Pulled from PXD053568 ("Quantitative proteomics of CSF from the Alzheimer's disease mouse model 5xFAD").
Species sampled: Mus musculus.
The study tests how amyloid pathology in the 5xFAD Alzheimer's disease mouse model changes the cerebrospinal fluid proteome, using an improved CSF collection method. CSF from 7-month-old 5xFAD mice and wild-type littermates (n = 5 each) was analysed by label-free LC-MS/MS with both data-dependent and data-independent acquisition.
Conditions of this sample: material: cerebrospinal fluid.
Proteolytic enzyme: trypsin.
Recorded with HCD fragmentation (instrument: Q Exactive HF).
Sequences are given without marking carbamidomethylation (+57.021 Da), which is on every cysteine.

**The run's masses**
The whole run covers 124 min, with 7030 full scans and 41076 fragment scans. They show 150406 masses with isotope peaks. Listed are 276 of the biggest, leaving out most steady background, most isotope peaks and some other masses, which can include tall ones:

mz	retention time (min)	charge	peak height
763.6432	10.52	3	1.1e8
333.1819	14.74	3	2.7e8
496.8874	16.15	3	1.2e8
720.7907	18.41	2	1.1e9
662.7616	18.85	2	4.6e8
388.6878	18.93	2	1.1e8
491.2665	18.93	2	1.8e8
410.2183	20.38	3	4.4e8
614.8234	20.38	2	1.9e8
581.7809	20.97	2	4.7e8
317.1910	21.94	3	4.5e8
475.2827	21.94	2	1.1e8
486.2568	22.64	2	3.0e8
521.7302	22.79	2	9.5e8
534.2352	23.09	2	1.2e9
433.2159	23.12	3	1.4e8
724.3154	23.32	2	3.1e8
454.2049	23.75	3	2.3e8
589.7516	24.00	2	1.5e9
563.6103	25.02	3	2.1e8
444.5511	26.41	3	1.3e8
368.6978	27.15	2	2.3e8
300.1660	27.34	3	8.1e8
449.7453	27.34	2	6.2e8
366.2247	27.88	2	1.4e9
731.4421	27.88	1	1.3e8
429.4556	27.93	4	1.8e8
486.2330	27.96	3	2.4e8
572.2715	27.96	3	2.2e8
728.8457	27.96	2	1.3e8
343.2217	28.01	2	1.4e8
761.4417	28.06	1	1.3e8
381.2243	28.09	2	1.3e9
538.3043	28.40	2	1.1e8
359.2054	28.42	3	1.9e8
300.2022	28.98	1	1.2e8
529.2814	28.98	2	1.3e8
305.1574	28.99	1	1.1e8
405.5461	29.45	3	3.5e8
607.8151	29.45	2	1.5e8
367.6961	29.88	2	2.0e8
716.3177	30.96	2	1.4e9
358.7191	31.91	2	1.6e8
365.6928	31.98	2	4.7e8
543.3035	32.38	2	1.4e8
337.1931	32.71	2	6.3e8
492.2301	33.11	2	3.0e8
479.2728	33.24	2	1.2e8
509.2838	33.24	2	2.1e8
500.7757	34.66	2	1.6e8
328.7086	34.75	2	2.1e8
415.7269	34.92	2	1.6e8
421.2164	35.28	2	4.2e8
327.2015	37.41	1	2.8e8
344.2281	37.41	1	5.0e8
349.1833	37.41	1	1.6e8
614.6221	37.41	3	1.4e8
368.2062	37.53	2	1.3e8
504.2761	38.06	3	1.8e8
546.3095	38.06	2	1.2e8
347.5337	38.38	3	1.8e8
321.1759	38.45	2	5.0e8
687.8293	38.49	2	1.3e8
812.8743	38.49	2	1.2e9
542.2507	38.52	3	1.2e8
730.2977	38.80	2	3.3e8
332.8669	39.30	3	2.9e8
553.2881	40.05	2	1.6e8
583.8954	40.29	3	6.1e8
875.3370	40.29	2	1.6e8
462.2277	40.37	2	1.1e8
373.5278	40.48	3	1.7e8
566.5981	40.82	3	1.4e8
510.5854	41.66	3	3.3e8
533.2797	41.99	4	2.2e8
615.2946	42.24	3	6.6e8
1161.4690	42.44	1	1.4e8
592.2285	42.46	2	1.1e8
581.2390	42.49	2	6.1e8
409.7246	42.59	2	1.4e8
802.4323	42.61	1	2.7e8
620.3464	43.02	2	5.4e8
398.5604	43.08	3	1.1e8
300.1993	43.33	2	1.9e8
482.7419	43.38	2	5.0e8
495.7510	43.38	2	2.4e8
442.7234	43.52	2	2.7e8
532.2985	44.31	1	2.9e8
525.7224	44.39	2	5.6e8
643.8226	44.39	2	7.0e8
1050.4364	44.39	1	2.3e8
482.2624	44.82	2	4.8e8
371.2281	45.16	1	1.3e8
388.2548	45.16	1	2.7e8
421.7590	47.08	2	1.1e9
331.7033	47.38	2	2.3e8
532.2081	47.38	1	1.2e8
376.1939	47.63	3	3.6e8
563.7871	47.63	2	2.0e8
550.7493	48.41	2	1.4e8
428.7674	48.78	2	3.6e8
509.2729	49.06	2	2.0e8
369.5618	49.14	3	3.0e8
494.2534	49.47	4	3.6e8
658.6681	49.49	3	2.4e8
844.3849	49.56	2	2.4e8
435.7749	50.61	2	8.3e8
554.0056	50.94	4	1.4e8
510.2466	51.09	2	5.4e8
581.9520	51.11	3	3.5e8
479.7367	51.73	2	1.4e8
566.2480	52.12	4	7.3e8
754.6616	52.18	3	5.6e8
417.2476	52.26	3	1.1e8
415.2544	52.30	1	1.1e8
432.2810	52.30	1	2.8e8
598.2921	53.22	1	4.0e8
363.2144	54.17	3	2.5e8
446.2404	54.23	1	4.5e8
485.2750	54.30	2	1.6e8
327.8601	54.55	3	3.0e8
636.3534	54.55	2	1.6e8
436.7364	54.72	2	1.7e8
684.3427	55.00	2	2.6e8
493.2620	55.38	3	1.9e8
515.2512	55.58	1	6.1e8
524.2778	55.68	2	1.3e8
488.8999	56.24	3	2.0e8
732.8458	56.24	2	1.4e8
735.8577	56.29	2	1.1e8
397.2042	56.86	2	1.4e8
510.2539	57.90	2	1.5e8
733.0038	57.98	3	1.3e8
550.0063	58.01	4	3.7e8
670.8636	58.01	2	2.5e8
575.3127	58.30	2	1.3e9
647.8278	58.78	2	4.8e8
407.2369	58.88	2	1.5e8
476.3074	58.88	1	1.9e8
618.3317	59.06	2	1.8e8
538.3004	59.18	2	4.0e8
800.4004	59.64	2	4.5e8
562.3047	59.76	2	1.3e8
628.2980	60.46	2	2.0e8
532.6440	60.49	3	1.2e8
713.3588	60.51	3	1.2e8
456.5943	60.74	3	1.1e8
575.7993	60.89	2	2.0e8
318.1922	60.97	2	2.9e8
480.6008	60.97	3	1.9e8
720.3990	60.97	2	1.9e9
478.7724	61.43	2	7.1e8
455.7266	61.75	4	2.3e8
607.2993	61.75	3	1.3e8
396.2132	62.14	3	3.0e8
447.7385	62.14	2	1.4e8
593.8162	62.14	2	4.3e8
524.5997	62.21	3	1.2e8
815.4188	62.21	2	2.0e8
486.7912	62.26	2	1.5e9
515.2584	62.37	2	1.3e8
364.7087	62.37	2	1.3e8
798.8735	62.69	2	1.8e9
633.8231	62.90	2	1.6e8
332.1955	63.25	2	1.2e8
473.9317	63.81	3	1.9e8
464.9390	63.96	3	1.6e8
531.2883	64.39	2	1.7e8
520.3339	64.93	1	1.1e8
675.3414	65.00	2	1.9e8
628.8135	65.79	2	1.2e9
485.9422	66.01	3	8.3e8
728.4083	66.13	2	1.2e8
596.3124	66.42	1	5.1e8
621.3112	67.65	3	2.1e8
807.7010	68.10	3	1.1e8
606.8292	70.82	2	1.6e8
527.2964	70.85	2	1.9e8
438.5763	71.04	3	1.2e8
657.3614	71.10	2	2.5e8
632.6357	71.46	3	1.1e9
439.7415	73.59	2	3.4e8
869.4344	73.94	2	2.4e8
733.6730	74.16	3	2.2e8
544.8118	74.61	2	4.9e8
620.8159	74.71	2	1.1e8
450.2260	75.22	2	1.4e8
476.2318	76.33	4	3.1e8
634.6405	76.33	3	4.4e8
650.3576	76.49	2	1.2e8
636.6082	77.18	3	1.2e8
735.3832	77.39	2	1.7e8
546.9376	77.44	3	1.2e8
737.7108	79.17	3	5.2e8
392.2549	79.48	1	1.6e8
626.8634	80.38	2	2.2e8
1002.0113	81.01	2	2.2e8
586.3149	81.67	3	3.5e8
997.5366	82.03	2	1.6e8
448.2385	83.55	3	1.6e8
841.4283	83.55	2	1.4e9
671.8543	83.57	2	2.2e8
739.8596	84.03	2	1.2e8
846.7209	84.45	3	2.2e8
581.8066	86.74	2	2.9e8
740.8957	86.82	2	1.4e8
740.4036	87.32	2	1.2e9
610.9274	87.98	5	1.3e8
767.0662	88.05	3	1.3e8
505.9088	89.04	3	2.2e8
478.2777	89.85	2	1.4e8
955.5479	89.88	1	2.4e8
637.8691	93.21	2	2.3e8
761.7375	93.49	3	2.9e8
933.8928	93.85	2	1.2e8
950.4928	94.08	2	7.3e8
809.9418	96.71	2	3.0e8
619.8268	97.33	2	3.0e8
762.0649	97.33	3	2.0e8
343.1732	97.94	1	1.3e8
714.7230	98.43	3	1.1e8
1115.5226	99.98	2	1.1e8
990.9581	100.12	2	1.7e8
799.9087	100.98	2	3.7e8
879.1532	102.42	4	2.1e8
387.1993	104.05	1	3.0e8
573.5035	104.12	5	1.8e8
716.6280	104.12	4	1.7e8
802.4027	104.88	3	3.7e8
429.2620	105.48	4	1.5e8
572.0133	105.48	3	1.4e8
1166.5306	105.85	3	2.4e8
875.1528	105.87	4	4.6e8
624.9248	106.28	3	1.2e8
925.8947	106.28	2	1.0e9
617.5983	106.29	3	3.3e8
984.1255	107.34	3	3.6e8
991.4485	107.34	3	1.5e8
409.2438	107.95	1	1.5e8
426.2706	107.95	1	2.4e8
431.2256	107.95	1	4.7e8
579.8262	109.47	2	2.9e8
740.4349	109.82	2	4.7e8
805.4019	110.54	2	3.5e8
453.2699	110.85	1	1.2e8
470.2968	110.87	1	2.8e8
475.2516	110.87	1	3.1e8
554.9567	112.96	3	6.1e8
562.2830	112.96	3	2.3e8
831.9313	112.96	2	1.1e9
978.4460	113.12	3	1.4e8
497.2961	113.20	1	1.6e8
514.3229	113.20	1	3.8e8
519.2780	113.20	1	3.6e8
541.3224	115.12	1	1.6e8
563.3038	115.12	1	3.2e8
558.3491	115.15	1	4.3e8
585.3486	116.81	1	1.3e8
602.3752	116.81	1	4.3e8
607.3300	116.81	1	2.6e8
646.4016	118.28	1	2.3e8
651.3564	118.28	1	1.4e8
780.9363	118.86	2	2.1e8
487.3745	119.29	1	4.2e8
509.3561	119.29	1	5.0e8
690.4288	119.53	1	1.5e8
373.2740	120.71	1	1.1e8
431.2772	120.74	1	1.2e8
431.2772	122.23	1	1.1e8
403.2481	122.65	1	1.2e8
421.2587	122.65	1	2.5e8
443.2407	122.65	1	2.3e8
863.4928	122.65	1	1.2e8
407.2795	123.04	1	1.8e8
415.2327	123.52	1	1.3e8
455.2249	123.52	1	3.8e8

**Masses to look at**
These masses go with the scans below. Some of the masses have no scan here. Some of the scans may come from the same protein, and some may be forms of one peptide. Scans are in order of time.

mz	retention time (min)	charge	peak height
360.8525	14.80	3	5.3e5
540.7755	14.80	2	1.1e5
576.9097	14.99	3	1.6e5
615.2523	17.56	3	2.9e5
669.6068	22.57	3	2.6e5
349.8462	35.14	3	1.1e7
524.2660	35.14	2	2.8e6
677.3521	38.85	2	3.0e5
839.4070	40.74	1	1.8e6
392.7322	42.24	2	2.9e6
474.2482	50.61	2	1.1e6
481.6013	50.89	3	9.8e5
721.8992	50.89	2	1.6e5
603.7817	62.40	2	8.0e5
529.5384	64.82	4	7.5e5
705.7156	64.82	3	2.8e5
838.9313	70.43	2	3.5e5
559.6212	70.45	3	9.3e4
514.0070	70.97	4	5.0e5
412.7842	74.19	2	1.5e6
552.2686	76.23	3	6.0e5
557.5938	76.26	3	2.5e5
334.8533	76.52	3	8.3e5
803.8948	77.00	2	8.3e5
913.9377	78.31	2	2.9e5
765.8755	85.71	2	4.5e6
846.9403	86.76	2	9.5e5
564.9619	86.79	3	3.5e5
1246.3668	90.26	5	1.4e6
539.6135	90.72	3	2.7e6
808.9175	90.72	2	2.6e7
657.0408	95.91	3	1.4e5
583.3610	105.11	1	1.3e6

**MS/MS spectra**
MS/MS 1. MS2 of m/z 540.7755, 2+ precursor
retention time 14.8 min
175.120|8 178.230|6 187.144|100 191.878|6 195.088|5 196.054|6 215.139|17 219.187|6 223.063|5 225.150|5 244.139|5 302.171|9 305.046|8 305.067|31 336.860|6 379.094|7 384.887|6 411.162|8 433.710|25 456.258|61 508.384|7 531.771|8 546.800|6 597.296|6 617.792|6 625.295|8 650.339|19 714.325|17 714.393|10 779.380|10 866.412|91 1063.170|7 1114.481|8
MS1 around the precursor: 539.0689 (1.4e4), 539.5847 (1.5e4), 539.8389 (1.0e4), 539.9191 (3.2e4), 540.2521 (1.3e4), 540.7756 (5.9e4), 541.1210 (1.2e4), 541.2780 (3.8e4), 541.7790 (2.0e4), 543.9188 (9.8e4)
Peaks accounted for: a2 at 187.144; y8 at 866.412; y4 at 456.258; y8++ at 433.710; y6 at 650.339; b2 at 215.139; y7 at 779.380; b3 at 302.171; y1 at 175.120; b6 at 625.295; p-H2O++ at 531.771; internal SEGH at 411.162; a6 at 597.296; internal GH at 195.088
Candidates, best first:
* TISEGHPSPR | 99%
Source protein: Arylsulfatase B (Arsb, P50429)

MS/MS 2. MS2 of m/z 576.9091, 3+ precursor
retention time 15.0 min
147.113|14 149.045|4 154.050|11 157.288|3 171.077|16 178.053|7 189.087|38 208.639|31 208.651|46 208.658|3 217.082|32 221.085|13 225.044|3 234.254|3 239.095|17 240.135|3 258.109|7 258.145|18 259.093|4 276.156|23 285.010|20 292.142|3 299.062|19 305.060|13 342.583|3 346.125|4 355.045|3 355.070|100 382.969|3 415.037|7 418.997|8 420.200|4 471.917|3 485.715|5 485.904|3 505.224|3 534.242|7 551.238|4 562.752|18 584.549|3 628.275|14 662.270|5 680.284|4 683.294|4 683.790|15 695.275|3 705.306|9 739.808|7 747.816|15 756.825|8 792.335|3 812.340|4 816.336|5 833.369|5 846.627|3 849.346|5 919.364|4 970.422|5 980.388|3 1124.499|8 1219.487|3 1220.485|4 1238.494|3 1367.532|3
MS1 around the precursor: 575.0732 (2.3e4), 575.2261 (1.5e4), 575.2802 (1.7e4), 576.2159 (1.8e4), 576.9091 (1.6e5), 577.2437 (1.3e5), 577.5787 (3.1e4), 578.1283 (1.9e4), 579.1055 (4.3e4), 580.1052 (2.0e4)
Peaks accounted for: a2 at 189.087; b2 at 217.082; y2 at 276.156; y10++ at 562.752; y2-H2O at 258.145; y12-NH3++ at 683.790; y13-H2O++ at 747.816; y1 at 147.113; y11++ at 628.275; y6 at 705.306; y10 at 1124.499; y13++ at 756.825; y9++ at 534.242; y8++ at 485.715; y7-NH3 at 816.336; y7 at 833.369; y8 at 970.422; y12-H2O++ at 683.294; y14-H2O++ at 812.340; internal GPHQ at 420.200; b3 at 346.125; y4 at 505.224; internal GPH at 292.142
Candidates, best first:
* SEEQMGPHQEANDEK | 99%
Source protein: Secretogranin-1 (Chgb, P16014)

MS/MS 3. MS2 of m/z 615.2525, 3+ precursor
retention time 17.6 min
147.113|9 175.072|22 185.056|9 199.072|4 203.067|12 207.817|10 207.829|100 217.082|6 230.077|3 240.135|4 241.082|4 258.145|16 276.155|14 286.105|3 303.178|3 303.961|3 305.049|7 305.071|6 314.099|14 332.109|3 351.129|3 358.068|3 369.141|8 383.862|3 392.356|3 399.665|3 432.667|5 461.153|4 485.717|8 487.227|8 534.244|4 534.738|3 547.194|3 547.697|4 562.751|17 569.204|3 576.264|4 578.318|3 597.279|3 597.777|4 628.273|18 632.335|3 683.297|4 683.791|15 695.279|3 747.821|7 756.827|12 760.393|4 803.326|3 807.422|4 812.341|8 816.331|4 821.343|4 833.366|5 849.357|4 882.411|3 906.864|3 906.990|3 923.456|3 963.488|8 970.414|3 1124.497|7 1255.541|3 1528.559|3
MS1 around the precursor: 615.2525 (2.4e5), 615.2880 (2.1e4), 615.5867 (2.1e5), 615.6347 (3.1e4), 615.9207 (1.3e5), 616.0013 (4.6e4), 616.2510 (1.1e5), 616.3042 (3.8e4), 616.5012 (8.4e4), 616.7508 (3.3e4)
Relative to scan 2, this peptide measures about 115.03 Da heavier. The peaks in common include scan 2's y7, y8, y8++, y9++, y10, y10++, y11++ and y13++. Shifted by that mass: that scan's b2 to 332.109 (b3 here), b3 to 461.153 (b4 here).
Peaks accounted for: a2 at 175.072; y11++ at 628.273; y10++ at 562.751; y2-H2O at 258.145; y12-NH3++ at 683.791; y2 at 276.155; b3-H2O at 314.099; b2 at 203.067; y13++ at 756.827; y1 at 147.113; b2-H2O at 185.056; y8++ at 485.717; y14-H2O++ at 812.341; y13-H2O++ at 747.821; y10 at 1124.497; internal SE at 217.082; y7 at 833.366; y12-H2O++ at 683.297; y9++ at 534.244; y5 at 576.264; internal SE-H2O at 199.072; y7-NH3 at 816.331; y14++ at 821.343; b4 at 461.153; y11 at 1255.541; y8 at 970.414; b3 at 332.109; internal ND at 230.077
Candidates, best first:
* DSEEQMGPHQEANDEK | 99%
Source protein: Secretogranin-1 (Chgb, P16014)

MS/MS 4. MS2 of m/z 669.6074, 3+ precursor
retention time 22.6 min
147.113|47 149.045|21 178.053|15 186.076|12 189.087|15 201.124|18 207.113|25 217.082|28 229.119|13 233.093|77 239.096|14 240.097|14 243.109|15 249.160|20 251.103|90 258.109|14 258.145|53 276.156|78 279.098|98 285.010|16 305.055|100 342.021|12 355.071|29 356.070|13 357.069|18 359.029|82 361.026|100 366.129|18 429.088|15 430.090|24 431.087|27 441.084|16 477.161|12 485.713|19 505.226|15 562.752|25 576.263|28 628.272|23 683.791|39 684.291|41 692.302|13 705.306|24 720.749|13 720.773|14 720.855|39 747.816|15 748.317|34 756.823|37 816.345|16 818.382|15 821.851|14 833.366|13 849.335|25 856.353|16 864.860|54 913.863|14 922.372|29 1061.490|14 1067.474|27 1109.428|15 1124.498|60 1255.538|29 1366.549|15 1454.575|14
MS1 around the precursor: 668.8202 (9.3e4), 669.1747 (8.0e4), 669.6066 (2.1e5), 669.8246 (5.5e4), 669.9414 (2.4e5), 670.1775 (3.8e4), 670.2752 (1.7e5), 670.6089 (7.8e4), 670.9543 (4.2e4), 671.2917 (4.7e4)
Relative to scan 3, this peptide measures about 163.06 Da heavier. Shared peaks include scan 3's y5, y7, y8++, y10, y10++, y11, y11++ and y13++. Moved by the same mass: that scan's b2 to 366.129 (b3 here).
Peaks accounted for: b2 at 279.098; a2 at 251.103; y2 at 276.156; y10 at 1124.498; y15++ at 864.860; y2-H2O at 258.145; y1 at 147.113; y12-NH3++ isotope at 684.291; y12-NH3++ at 683.791; y13++ at 756.823; y13-NH3++ at 748.317; y11 at 1255.538; y16++ at 922.372; y5 at 576.263; internal SE at 217.082; y9 at 1067.474; y10++ at 562.752; y6 at 705.306; y11++ at 628.272; y8++ at 485.713; b3 at 366.129; y7-NH3 at 816.345; y15-NH3++ at 856.353; internal SE-CO at 189.087; y4 at 505.226; y13-H2O++ at 747.816; y16-NH3++ at 913.863; internal EQ-H2O at 240.097; internal EQ at 258.109; y7 at 833.366; y12++ at 692.302; b4-H2O at 477.161
Candidates, best first:
* YDSEEQMGPHQEANDEK | 99%
Source protein: Secretogranin-1 (Chgb, P16014)

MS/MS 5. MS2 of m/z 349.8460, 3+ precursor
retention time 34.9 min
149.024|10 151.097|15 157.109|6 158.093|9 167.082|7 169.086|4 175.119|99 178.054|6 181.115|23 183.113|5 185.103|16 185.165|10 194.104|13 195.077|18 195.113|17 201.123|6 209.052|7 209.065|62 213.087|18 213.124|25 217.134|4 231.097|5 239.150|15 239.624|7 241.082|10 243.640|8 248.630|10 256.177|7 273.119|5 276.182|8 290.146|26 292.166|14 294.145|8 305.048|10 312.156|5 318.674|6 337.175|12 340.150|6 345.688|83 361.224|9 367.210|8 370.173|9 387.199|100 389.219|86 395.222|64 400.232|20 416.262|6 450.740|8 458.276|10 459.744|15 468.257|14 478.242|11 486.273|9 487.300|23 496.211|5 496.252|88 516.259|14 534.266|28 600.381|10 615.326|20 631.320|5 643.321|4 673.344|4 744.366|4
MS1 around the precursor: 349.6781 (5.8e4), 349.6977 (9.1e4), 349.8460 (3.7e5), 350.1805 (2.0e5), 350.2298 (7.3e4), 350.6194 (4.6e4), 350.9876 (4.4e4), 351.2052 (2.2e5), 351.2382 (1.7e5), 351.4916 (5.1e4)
Peaks accounted for: y3 at 387.199; y1 at 175.119; b4-H2O at 496.252; y5++ at 345.688; y6++ at 395.222; y4 at 534.266; y2 at 290.146; internal PD at 213.087; y7++ at 459.744; y4-H2O at 516.259; y3++ at 194.104; y5-NH3++ at 337.175; b2-H2O at 241.082; b4-H2O++ at 248.630; y1-NH3 at 158.093; y3-NH3 at 370.173; y7-H2O++ at 450.740; internal VR at 256.177; y1-H2O at 157.109; b3-H2O at 340.150; y2-NH3 at 273.119; a2 at 231.097; b5-H2O at 643.321; y5-NH3 at 673.344
Candidates, best first:
* EEVRFPDR | 99%
Source protein: Secretogranin-1 (Chgb, P16014)

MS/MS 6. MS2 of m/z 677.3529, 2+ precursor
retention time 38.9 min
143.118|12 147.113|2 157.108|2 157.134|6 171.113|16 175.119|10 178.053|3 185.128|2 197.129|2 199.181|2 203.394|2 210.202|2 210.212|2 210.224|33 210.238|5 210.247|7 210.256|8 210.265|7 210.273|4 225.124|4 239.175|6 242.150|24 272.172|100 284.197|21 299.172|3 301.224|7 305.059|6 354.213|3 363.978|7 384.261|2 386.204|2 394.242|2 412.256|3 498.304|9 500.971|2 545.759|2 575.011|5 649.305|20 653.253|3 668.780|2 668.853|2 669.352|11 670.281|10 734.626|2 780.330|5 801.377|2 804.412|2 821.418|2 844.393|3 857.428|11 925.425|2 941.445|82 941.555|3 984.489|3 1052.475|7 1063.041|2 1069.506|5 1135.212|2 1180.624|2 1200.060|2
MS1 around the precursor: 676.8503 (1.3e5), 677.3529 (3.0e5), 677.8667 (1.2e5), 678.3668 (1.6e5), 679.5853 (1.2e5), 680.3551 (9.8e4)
Peaks accounted for: y2 at 272.172; y8 at 941.445; internal LQ at 242.150; b3 at 284.197; b2 at 171.113; a2 at 143.118; internal PSNQQD at 670.281; y1 at 175.119; y9-NH3 at 1052.475; y9 at 1069.506; b4 at 412.256; y7 at 844.393; b8-NH3 at 821.418; a4 at 384.261; b4-H2O at 394.242; y1-H2O at 157.108
Candidates, best first:
* GLLQPSNQQDPR isolated at M+1 | 99%
Source protein: Dyslexia-associated protein KIAA0319 homolog (Kiaa0319, Q5SZV5)

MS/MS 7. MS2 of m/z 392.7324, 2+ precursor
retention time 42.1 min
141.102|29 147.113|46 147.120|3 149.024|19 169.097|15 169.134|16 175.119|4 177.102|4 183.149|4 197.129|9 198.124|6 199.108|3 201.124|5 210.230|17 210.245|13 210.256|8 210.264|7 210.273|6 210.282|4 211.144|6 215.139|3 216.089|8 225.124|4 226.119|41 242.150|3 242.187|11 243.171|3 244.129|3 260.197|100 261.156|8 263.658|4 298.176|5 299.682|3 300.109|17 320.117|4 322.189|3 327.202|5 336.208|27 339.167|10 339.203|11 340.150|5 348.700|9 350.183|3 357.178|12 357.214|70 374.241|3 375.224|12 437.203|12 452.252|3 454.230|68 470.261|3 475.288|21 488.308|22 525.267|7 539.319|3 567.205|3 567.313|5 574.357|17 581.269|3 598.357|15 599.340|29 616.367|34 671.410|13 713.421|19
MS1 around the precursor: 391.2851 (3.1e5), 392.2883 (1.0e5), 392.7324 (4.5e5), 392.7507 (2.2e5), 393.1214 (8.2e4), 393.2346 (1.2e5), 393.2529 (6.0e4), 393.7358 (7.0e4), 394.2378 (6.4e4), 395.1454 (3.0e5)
Peaks accounted for: y2 at 260.197; y6++ at 357.214; internal PQLD at 454.230; y1 at 147.113; internal PQ at 226.119; y5 at 616.367; a2 at 141.102; y5-NH3 at 599.340; y4 at 488.308; y6 at 713.421; b2 at 169.097; y5-H2O at 598.357; y3 at 375.224; internal QLD at 357.178; internal PQL at 339.203; y2-H2O at 242.187; y6-NH3++ at 348.700; b5 at 525.267; internal PQ-CO at 198.124; internal PQLDL at 567.313; internal QLDL at 470.261; internal QL at 242.150; y2-NH3 at 243.171; y5-H2O++ at 299.682
Candidates, best first:
* APQLDLK | 99%
Source protein: Secretogranin-1 (Chgb, P16014)

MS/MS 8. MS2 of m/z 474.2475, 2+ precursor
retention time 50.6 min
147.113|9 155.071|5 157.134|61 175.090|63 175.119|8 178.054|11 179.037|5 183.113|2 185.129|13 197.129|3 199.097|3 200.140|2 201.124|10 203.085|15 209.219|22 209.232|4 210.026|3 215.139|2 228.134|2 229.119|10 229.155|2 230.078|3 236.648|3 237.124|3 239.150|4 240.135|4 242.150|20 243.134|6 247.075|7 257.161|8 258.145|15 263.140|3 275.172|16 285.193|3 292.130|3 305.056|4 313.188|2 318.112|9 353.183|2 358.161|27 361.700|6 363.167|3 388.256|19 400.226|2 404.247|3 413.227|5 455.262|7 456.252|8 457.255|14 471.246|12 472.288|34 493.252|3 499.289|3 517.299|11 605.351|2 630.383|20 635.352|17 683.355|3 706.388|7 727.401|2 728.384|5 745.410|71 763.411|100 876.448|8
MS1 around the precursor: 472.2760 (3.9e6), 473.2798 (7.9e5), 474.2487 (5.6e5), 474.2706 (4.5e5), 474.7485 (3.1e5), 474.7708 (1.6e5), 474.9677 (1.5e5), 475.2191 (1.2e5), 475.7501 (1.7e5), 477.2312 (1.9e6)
Peaks accounted for: y6 at 745.410; a2 at 175.090; internal DLE at 358.161; y5 at 630.383; y3 at 388.256; y2 at 275.172; b2 at 203.085; y2-NH3 at 258.145; internal DLEL at 471.246; y4 at 517.299; b3 at 318.112; y1 at 147.113; y7 at 876.448; y2-H2O at 257.161; y6-NH3 at 728.384; y4-H2O at 499.289; y6-H2O at 727.401
Candidates, best first:
* AMDLELQK | 99%
Source protein: Secretogranin-1 (Chgb, P16014)

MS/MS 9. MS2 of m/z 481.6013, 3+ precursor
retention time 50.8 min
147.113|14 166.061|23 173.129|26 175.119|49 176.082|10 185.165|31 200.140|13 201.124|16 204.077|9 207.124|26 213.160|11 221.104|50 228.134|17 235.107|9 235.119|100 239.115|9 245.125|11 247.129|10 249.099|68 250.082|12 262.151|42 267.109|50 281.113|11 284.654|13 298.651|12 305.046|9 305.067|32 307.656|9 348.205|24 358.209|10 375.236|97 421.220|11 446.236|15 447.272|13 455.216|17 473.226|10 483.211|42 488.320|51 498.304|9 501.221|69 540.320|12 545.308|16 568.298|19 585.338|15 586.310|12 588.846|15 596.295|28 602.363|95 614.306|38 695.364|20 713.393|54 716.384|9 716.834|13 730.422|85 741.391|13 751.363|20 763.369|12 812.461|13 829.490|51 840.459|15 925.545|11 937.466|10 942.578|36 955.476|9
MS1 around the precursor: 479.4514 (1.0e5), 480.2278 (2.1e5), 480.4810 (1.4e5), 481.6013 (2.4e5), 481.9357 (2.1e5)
Peaks accounted for: internal HP at 235.119; y3 at 375.236; y5 at 602.363; y6 at 730.422; b4 at 501.221; b2-H2O at 249.099; y6-NH3 at 713.393; y7 at 829.490; y4 at 488.320; b2 at 267.109; y1 at 175.119; b4-H2O at 483.211; y2 at 262.151; b5 at 614.306; y8 at 942.578; internal IV-CO at 185.165; b5-H2O at 596.295; internal HP-CO at 207.124; internal LS-CO at 173.129; internal PHI at 348.205; b6-H2O at 695.364; internal VQ at 228.134; internal LS at 201.124; y5-NH3 at 585.338; y10++ at 588.846; internal PHIV at 447.272; internal VQ-CO at 200.140; y7-NH3 at 812.461; y9++ at 540.320; a5 at 586.310; b5-H2O++ at 298.651; internal IV at 213.160; b7++ at 421.220; y8-NH3 at 925.545; y2-NH3 at 245.125; a4 at 473.226; y3-NH3 at 358.209; b8-H2O at 937.466; a2 at 239.115; b8 at 955.476; b5++ at 307.656
Candidates, best first:
* EHPHIVQNLLSR | 99%
Source protein: Arylsulfatase B (Arsb, P50429)

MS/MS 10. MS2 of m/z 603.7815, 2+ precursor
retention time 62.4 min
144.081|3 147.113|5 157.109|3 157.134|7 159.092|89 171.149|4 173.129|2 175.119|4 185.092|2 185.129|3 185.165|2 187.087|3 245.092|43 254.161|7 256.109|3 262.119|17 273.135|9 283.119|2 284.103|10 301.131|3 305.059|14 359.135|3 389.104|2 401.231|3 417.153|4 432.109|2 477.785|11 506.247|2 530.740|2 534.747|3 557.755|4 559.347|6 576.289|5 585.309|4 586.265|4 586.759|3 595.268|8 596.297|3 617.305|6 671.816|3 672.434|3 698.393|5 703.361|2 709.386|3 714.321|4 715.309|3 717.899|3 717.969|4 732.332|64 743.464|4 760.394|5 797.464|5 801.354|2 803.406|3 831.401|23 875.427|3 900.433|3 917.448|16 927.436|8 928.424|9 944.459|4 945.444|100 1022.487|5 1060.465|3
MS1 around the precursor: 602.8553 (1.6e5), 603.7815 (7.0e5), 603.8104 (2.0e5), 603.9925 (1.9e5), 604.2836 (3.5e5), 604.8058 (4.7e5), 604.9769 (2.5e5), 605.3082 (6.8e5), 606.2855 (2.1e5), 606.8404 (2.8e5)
Peaks accounted for: b8 at 945.444; imm(W) at 159.092; b6 at 732.332; b7 at 831.401; y2 at 262.119; a8 at 917.448; b8-NH3 at 928.424; internal NW-CO at 273.135; b8-H2O at 927.436; p-NH3++ at 595.268; b2 at 254.161; b5 at 617.305; b6-H2O at 714.321; b9-NH3++ at 557.755; y3-NH3 at 359.135; internal NW at 301.131; b6-NH3 at 715.309; b3 at 401.231; a7 at 803.406
Candidates, best first:
* RPFSEDVNWG | 99%
Source protein: Secretogranin-1 (Chgb, P16014)

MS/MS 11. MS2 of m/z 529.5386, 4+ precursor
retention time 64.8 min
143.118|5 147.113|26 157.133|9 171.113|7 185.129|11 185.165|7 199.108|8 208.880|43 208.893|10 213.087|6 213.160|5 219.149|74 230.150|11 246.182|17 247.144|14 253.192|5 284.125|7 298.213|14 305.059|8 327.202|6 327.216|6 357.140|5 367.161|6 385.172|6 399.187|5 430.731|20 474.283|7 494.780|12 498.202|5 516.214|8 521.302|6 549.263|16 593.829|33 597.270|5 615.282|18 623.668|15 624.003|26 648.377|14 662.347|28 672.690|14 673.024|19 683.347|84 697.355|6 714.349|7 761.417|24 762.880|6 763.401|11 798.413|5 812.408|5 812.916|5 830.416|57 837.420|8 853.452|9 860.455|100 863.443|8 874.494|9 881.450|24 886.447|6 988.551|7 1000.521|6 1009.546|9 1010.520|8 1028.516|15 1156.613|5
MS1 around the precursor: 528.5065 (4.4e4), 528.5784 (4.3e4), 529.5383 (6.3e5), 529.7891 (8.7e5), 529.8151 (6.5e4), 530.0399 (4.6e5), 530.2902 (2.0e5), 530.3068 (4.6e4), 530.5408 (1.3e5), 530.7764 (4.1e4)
Peaks accounted for: y8 at 860.455; a2 at 219.149; y11++ at 593.829; y1 at 147.113; y18+++ isotope at 624.003; y8++ at 430.731; y19+++ isotope at 673.024; internal PDATMV at 615.282; y2 at 246.182; y18+++ at 623.668; y6 at 648.377; y19+++ at 672.690; b2 at 247.144; y9++ at 494.780; y7 at 763.401; internal PDATM at 516.214; y9 at 988.551; internal FGIR at 474.283; internal PDA at 284.125; internal PTK at 327.202; internal PDAT at 385.172; internal GIR at 327.216; internal PGSD at 357.140
Candidates, best first:
* VFGIRPGSDPTKPDATMVVK | 90%
Source protein: Inter-alpha-trypsin inhibitor heavy chain H3 (Itih3, Q61704)

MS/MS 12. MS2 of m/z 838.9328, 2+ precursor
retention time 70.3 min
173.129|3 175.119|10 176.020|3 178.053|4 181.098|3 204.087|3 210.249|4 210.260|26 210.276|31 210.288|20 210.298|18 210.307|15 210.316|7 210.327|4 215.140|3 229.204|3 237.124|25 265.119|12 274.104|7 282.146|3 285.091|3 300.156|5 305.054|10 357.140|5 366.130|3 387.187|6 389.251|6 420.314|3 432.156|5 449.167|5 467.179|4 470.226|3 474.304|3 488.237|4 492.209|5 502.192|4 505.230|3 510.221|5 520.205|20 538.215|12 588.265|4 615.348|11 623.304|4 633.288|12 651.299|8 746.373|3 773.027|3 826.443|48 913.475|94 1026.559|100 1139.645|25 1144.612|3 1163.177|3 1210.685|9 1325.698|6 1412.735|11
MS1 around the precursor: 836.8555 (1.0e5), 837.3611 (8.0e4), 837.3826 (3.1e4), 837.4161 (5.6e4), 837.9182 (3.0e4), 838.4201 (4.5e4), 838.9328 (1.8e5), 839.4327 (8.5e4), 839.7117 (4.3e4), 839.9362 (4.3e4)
Peaks accounted for: y9 at 1026.559; y8 at 913.475; y7 at 826.443; a2 at 237.124; y10 at 1139.645; b5-H2O at 520.205; b6-H2O at 633.288; b2 at 265.119; b5 at 538.215; y13 at 1412.735; y5 at 615.348; y1 at 175.119; y11 at 1210.685; b6 at 651.299; internal SDA at 274.104; y3 at 389.251; y12 at 1325.698; internal SDAI at 387.187; a5 at 510.221; internal DAI at 300.156; b4-H2O at 449.167; a6 at 623.304; b4 at 467.179; b7-H2O at 746.373; internal YSD at 366.130; internal TI at 215.140
Candidates, best first:
* TYSDAIISPNPETIR | 99%
Source protein: Dyslexia-associated protein KIAA0319 homolog (Kiaa0319, Q5SZV5)

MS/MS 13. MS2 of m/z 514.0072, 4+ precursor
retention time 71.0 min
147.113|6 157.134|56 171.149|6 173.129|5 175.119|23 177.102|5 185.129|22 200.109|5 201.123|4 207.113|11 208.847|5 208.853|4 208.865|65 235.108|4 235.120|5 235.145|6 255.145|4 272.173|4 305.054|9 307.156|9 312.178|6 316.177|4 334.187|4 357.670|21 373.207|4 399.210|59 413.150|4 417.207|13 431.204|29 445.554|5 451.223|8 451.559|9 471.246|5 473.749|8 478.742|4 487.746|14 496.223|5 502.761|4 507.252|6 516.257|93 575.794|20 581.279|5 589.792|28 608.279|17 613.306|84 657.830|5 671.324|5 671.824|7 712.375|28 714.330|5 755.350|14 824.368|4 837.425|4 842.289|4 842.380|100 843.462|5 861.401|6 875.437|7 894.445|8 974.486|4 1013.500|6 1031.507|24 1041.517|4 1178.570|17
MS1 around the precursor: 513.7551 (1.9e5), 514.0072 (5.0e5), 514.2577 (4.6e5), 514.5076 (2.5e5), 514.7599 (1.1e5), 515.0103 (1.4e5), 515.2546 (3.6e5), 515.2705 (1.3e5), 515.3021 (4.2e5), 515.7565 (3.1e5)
Peaks accounted for: b9++ at 516.257; y5 at 613.306; y3 at 399.210; b7++ at 431.204; y6 at 712.375; b10++ at 589.792; b9 at 1031.507; y1 at 175.119; b6++ at 357.670; b10 at 1178.570; b8++ at 487.746; y5++ at 307.156; y7 at 875.437; b11++ isotope at 671.824; b9-H2O at 1013.500; y2 at 312.178; b9-H2O++ at 507.252; b7 at 861.401; b4 at 471.246; y3++ at 200.109; b2 at 235.120; b11++ at 671.324; b15+++ at 581.279; b6 at 714.330; y4-H2O at 496.223; b3-H2O at 316.177; b8 at 974.486; b8-H2O++ at 478.742; b3 at 334.187
Candidates, best first:
* HPVHQDFLGFYVVDSHR | 99%
Source protein: Inter-alpha-trypsin inhibitor heavy chain H3 (Itih3, Q61704)

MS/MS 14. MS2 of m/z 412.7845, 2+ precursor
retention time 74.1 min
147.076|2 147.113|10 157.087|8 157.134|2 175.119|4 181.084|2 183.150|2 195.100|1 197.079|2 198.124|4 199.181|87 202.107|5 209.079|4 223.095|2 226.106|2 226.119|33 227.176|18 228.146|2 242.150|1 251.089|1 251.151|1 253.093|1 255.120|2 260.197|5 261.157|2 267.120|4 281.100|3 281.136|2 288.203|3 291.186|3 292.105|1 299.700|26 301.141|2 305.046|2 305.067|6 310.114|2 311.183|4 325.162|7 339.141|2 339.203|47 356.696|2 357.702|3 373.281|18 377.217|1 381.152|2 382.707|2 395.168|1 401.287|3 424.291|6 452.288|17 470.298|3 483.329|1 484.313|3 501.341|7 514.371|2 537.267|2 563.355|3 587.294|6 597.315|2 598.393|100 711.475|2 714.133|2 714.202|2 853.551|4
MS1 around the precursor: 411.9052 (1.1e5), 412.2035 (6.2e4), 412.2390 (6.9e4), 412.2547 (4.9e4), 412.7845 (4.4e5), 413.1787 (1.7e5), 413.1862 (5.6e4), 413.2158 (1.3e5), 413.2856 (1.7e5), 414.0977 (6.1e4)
Peaks accounted for: y5 at 598.393; a2 at 199.181; internal LPQ at 339.203; internal PQ at 226.119; y5++ at 299.700; b2 at 227.176; y3 at 373.281; b4 at 452.288; y1 at 147.113; y4 at 501.341; a4 at 424.291; y2 at 260.197; internal PQ-CO at 198.124; y5-NH3++ at 291.186; y4-NH3 at 484.313; y6 at 711.475; internal QL at 242.150; y4-H2O at 483.329
Candidates, best first:
* LLPQLLK | 98%
Source protein: Arylsulfatase B (Arsb, P50429) (or a close relative)

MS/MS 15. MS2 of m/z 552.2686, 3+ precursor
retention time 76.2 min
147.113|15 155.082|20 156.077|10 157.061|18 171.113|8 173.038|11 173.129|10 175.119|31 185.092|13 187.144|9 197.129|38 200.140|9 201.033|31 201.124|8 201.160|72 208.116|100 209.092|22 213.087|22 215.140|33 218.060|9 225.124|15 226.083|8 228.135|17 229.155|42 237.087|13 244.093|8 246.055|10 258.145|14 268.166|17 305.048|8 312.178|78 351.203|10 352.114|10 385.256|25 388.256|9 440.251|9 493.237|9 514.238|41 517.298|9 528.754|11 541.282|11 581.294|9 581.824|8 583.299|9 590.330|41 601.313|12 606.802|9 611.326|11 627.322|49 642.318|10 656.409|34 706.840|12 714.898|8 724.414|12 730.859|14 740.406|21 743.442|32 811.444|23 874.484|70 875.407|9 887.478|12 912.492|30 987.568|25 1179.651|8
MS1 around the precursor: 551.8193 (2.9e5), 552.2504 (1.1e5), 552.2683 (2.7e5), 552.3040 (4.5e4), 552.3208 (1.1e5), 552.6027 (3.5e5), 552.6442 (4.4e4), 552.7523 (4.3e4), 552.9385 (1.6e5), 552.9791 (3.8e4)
Peaks accounted for: a2 at 215.140; b2-H2O at 225.124; y1 at 147.113; y2-NH3 at 258.145; y12++ at 706.840; y9++ at 528.754; y11++ at 642.318; y3 at 388.256; b5-H2O at 581.294; y8++ at 493.237; y4 at 517.298
Candidates, best first:
* ELENLAAM[Oxidation]DLELQK with a sodium ion in place of a proton (+21.982 Da) (unlocalised) | 40%
Source protein: Secretogranin-1 (Chgb, P16014), if the peptide is right

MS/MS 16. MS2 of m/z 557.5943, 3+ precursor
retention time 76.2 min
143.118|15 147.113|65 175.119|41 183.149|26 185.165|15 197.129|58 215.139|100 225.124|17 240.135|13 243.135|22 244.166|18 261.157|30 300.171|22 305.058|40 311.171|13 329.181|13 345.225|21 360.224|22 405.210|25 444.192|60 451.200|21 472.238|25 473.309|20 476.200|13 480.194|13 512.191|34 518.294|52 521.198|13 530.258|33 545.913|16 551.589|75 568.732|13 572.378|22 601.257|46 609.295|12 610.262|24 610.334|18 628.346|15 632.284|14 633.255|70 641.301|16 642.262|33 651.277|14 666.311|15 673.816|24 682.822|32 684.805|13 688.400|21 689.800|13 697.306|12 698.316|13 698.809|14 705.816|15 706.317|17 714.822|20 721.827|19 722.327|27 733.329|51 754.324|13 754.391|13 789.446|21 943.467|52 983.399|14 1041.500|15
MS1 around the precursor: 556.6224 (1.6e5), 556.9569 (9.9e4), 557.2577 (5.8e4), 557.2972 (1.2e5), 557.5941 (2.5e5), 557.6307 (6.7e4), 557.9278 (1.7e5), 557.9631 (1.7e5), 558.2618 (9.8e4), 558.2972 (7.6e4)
Peaks accounted for: -
Candidates, best first: no peptide assigned

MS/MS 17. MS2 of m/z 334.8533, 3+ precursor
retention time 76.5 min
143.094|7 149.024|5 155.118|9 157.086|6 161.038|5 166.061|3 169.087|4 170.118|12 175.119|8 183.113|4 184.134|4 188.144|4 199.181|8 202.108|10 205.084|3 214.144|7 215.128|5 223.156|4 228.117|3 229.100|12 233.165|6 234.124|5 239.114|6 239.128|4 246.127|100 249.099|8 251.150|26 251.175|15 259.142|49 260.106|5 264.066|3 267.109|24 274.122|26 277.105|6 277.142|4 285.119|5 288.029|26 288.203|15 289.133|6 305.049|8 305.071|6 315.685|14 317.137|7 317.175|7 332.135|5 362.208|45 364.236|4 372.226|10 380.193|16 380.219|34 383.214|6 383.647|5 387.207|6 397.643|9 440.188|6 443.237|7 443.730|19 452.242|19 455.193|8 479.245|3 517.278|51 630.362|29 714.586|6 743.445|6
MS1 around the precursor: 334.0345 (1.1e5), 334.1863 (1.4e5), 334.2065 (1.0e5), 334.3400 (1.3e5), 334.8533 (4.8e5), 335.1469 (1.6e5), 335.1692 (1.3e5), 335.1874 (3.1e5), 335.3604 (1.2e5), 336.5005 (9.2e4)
Peaks accounted for: -
Candidates, best first: no peptide assigned

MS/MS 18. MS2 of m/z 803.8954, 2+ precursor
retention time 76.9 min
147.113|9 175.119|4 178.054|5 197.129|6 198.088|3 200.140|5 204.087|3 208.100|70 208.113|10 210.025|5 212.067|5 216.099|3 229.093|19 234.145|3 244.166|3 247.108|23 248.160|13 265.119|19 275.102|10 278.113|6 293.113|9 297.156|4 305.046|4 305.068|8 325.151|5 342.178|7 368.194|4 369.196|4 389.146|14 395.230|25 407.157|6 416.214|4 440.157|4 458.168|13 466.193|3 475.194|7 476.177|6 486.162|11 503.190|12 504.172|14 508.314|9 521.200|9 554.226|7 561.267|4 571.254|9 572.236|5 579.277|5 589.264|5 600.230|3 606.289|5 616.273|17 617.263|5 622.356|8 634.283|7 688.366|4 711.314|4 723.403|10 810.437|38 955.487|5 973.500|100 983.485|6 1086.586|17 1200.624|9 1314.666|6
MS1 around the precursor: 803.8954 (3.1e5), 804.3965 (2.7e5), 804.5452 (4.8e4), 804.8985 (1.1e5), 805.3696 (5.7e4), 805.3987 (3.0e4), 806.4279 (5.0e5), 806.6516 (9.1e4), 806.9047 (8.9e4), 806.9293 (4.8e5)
Peaks accounted for: y8 at 973.500; y7 at 810.437; y3 at 395.230; a2 at 265.119; internal NN at 229.093; y9 at 1086.586; b5-H2O at 616.273; b4-NH3 at 504.172; b3-H2O at 389.146; y2 at 248.160; b4-H2O at 503.190; y6 at 723.403; b2-H2O at 275.102; y1 at 147.113; b4 at 521.200; y4 at 508.314; b2 at 293.113; y10 at 1200.624; y5 at 622.356; b5 at 634.283; internal NNI at 342.178; y11 at 1314.666; b3 at 407.157; internal YN at 278.113; y8-H2O at 955.487; b5-NH3 at 617.263; a5 at 606.289; internal STNI at 416.214; internal YSTN at 466.193; internal TN-H2O at 198.088; internal TN at 216.099
Candidates, best first:
* EYNNIYSTNIFTK | 99%
Source protein: Arylsulfatase B (Arsb, P50429)

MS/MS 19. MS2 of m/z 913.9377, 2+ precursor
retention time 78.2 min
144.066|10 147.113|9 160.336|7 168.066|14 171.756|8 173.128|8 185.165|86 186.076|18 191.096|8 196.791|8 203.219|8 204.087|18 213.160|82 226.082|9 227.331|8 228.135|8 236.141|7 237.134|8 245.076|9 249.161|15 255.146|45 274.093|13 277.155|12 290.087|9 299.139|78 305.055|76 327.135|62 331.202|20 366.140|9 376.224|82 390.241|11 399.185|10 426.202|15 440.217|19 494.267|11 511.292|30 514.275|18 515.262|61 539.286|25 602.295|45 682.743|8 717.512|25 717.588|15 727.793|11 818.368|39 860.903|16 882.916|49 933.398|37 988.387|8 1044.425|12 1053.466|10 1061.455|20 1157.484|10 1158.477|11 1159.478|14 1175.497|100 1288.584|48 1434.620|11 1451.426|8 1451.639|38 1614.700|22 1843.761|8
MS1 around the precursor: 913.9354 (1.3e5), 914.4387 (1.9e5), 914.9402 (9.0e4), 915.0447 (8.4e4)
Peaks accounted for: y10 at 1175.497; a2 at 185.165; b3 at 376.224; b2 at 213.160; internal YY-CO at 299.139; internal YY at 327.135; y4 at 515.262; y11 at 1288.584; y5 at 602.295; y2 at 255.146; y7 at 818.368; y12 at 1451.639; y8 at 933.398; a4 at 511.292; b4 at 539.286; y13 at 1614.700; y9 at 1061.455; internal YYI at 440.217; internal VYY at 426.202; internal YI-CO at 249.161; y10-NH3 isotope at 1159.478; internal YI at 277.155; y9-NH3 at 1044.425; y12-NH3 at 1434.620; y10-NH3 at 1158.477; y10-H2O at 1157.484; internal IN at 228.135; y2-H2O at 237.134
Candidates, best first:
* LVYYINQDSESPYHV | 99%
Source protein: Disintegrin and metalloproteinase domain-containing protein 23 (Adam23, Q9R1V7)

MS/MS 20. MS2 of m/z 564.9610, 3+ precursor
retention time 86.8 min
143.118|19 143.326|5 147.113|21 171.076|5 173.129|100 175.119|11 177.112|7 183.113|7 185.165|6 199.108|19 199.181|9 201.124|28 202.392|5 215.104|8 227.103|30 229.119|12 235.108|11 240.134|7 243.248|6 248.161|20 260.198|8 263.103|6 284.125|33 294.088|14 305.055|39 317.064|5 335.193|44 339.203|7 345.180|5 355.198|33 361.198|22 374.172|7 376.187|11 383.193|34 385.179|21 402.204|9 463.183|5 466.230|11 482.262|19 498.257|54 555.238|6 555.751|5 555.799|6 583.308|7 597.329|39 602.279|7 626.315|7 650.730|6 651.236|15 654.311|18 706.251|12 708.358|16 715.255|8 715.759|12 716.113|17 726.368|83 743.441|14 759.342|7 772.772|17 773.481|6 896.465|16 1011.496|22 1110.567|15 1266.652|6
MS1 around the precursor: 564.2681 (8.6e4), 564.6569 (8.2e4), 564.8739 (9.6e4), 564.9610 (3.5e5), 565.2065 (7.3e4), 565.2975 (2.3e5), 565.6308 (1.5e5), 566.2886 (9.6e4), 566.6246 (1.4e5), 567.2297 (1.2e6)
Peaks accounted for: a2 at 173.129; y6 at 726.368; y4 at 498.257; y3 at 335.193; y5 at 597.329; internal PEGV at 383.193; internal PEG at 284.125; internal PE at 227.103; b2 at 201.124; y9 at 1011.496; y1 at 147.113; y2 at 248.161; internal PEGVV at 482.262; internal PE-CO at 199.108; y8 at 896.465; y6-H2O at 708.358; y10 at 1110.567; internal EV at 229.119; b5-H2O at 466.230; internal VD at 215.104; b2-H2O at 183.113; b6 at 583.308; y12 at 1266.652
Candidates, best first:
* SLPEGVVDGIEVYSTK | 99%
Source protein: Inter-alpha-trypsin inhibitor heavy chain H3 (Itih3, Q61704)

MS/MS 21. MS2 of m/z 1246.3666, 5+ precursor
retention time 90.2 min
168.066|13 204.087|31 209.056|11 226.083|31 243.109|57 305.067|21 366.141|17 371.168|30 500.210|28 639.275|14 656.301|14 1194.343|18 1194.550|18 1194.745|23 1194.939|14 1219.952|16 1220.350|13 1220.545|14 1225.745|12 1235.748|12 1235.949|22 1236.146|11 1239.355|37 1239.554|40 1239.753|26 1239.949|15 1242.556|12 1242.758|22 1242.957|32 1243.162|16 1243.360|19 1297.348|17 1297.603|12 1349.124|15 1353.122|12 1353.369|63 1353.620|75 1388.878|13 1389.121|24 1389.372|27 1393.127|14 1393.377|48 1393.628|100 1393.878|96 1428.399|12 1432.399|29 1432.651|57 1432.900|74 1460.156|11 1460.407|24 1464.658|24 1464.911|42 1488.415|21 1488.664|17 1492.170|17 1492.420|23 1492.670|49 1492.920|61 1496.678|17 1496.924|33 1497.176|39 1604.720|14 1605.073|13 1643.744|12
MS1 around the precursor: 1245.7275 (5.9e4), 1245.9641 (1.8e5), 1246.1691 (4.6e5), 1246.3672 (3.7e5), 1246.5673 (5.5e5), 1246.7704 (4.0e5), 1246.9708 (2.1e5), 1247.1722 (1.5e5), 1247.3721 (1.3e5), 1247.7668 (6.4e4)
Peaks accounted for: -
Candidates, best first: none found

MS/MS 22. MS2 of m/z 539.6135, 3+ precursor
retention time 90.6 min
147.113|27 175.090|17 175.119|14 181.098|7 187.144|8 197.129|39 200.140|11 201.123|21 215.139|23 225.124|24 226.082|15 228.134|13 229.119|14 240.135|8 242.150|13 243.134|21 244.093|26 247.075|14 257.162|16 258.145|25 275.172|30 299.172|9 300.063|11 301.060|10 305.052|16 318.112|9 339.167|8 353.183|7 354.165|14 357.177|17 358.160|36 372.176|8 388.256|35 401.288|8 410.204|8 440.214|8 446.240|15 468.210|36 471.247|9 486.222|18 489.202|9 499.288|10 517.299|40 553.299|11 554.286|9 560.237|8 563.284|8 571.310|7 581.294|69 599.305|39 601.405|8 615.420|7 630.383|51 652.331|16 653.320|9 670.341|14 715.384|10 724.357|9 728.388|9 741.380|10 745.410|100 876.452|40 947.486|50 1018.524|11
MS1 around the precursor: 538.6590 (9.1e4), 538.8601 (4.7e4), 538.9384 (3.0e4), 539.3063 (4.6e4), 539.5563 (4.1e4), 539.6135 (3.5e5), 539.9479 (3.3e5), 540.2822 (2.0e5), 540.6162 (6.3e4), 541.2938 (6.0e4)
Relative to scan 8, the neutral mass is about 669.34 Da heavier. Recurring here: that scan's y1, y2, y3, y4, y5, y6 and y7.
Peaks accounted for: y6 at 745.410; b5-H2O at 581.294; y5 at 630.383; y8 at 947.486; y4 at 517.299; y7 at 876.452; b5 at 599.305; internal DLE at 358.160; b4-H2O at 468.210; y3 at 388.256; y2 at 275.172; y1 at 147.113; internal EN at 244.093; y2-NH3 at 258.145; b2-H2O at 225.124; a2 at 215.139; b2 at 243.134; internal DL-CO at 201.123; b4 at 486.222; internal LEN at 357.177; y2-H2O at 257.162; b6-H2O at 652.331; internal EN-H2O at 226.082; b3-H2O at 354.165; internal MD at 247.075; b6 at 670.341; internal DL at 229.119; internal NL at 228.134; internal LQ at 242.150; y9 at 1018.524; internal NL-CO at 200.140; b7 at 741.380; y4-H2O at 499.288; internal DLEL at 471.247; y6-NH3 at 728.388; b6-NH3 at 653.320; internal NLA at 299.172; b7-NH3 at 724.357; internal MDLE at 489.202; internal AMD at 318.112; internal LEN-H2O at 339.167; b3 at 372.176; a5 at 571.310
Candidates, best first:
* ELENLAAMDLELQK | 99%
Source protein: Secretogranin-1 (Chgb, P16014)

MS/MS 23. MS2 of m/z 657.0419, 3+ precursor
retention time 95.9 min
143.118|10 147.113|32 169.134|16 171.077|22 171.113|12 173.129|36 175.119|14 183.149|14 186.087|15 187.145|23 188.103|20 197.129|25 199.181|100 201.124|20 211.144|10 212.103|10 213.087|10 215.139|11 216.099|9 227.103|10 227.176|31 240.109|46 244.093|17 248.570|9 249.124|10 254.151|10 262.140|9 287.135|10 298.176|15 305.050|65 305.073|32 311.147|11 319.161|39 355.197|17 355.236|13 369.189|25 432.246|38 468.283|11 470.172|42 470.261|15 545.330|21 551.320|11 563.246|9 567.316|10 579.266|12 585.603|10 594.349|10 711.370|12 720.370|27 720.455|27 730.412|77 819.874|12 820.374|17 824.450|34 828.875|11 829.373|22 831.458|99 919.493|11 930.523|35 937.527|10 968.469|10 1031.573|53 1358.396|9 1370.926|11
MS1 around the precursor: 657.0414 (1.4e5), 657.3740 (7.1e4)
Peaks accounted for: a2 at 199.181; y8 at 831.458; y7 at 730.412; y10 at 1031.573; y3 at 319.161; y4 at 432.246; internal VT-CO at 173.129; y9 at 930.523; b8 at 824.450; y1 at 147.113; b2 at 227.176; internal PV at 197.129; internal IT-CO at 187.145; y5 at 545.330; internal VT at 201.124; internal PVTG at 355.197; internal QD at 244.093; internal PV-CO at 169.134; b4 at 470.261; internal PVT at 298.176; internal GQ at 186.087; b3 at 355.236; internal GI at 171.113; internal IT at 215.139; internal PVTGI at 468.283; y18-NH3++ at 919.493; internal GI-CO at 143.118; internal DP at 213.087; internal TGQ at 287.135; b9 at 937.527; b5 at 567.316; internal QD-CO at 216.099; y2 at 262.140
Candidates, best first:
* LIQDPVTGITVTGQIIGDK isolated at M+1 | 99%
Source protein: Inter-alpha-trypsin inhibitor heavy chain H3 (Itih3, Q61704)

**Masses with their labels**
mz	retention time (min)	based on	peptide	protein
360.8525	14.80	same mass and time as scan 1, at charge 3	TISEGHPSPR	Arsb
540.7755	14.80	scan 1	TISEGHPSPR	Arsb
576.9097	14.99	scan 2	SEEQMGPHQEANDEK	Chgb
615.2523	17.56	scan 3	DSEEQMGPHQEANDEK	Chgb
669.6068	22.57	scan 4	YDSEEQMGPHQEANDEK	Chgb
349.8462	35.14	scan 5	EEVRFPDR	Chgb
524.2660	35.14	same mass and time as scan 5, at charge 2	EEVRFPDR	Chgb
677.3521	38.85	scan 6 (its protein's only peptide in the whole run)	GLLQPSNQQDPR isolated at M+1	Kiaa0319 (rests on one peptide)
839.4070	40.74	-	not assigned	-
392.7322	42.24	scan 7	APQLDLK	Chgb
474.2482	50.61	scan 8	AMDLELQK	Chgb
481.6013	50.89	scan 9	EHPHIVQNLLSR	Arsb
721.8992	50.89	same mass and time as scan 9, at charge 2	EHPHIVQNLLSR	Arsb
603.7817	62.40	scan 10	RPFSEDVNWG	Chgb
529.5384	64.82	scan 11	VFGIRPGSDPTKPDATMVVK	Itih3
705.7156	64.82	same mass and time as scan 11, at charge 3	VFGIRPGSDPTKPDATMVVK	Itih3
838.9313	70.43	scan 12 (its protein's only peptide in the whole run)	TYSDAIISPNPETIR	Kiaa0319 (rests on one peptide)
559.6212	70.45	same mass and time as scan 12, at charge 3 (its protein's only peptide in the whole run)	TYSDAIISPNPETIR	Kiaa0319 (rests on one peptide)
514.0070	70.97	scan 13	HPVHQDFLGFYVVDSHR	Itih3
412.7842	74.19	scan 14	LLPQLLK	Arsb (or a close relative)
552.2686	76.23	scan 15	ELENLAAM[Oxidation]DLELQK with a sodium ion in place of a proton (+21.982 Da); the site is not settled (only a guess)	Chgb, if the peptide is right
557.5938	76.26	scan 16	not assigned	-
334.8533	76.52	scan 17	not assigned	-
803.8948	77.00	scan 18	EYNNIYSTNIFTK	Arsb
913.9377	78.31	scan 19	LVYYINQDSESPYHV	Adam23
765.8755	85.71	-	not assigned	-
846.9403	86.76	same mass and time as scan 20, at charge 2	SLPEGVVDGIEVYSTK	Itih3
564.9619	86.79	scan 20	SLPEGVVDGIEVYSTK	Itih3
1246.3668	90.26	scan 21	not assigned	-
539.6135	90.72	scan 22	ELENLAAMDLELQK	Chgb
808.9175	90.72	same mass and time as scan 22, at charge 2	ELENLAAMDLELQK	Chgb
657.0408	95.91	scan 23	LIQDPVTGITVTGQIIGDK isolated at M+1	Itih3
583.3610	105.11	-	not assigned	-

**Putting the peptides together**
- Scans 1, 9, 14 and 18: 4 peptides of Arylsulfatase B (Arsb, P50429). These scans cover residues 129-135, 206-218, 380-389 and 491-502 of its 534 residues. 1 of the peptides could also come from a close relative.
- Scans 2, 3, 4, 5, 7, 8, 10 and 22: 8 peptides of Secretogranin-1 (Chgb, P16014). These scans cover residues 495-502, 574-583, 592-598, 624-640 and 655-668 of its 677 residues. Scan 15 may belong here too.
- Scans 6 and 12: 2 peptides of Dyslexia-associated protein KIAA0319 homolog (Kiaa0319, Q5SZV5). These scans cover residues 30-44 and 166-177 of its 1081 residues.
- Scans 11, 13, 20 and 23: 4 peptides of Inter-alpha-trypsin inhibitor heavy chain H3 (Itih3, Q61704). These scans cover residues 34-49, 677-695, 784-800 and 820-839 of its 889 residues.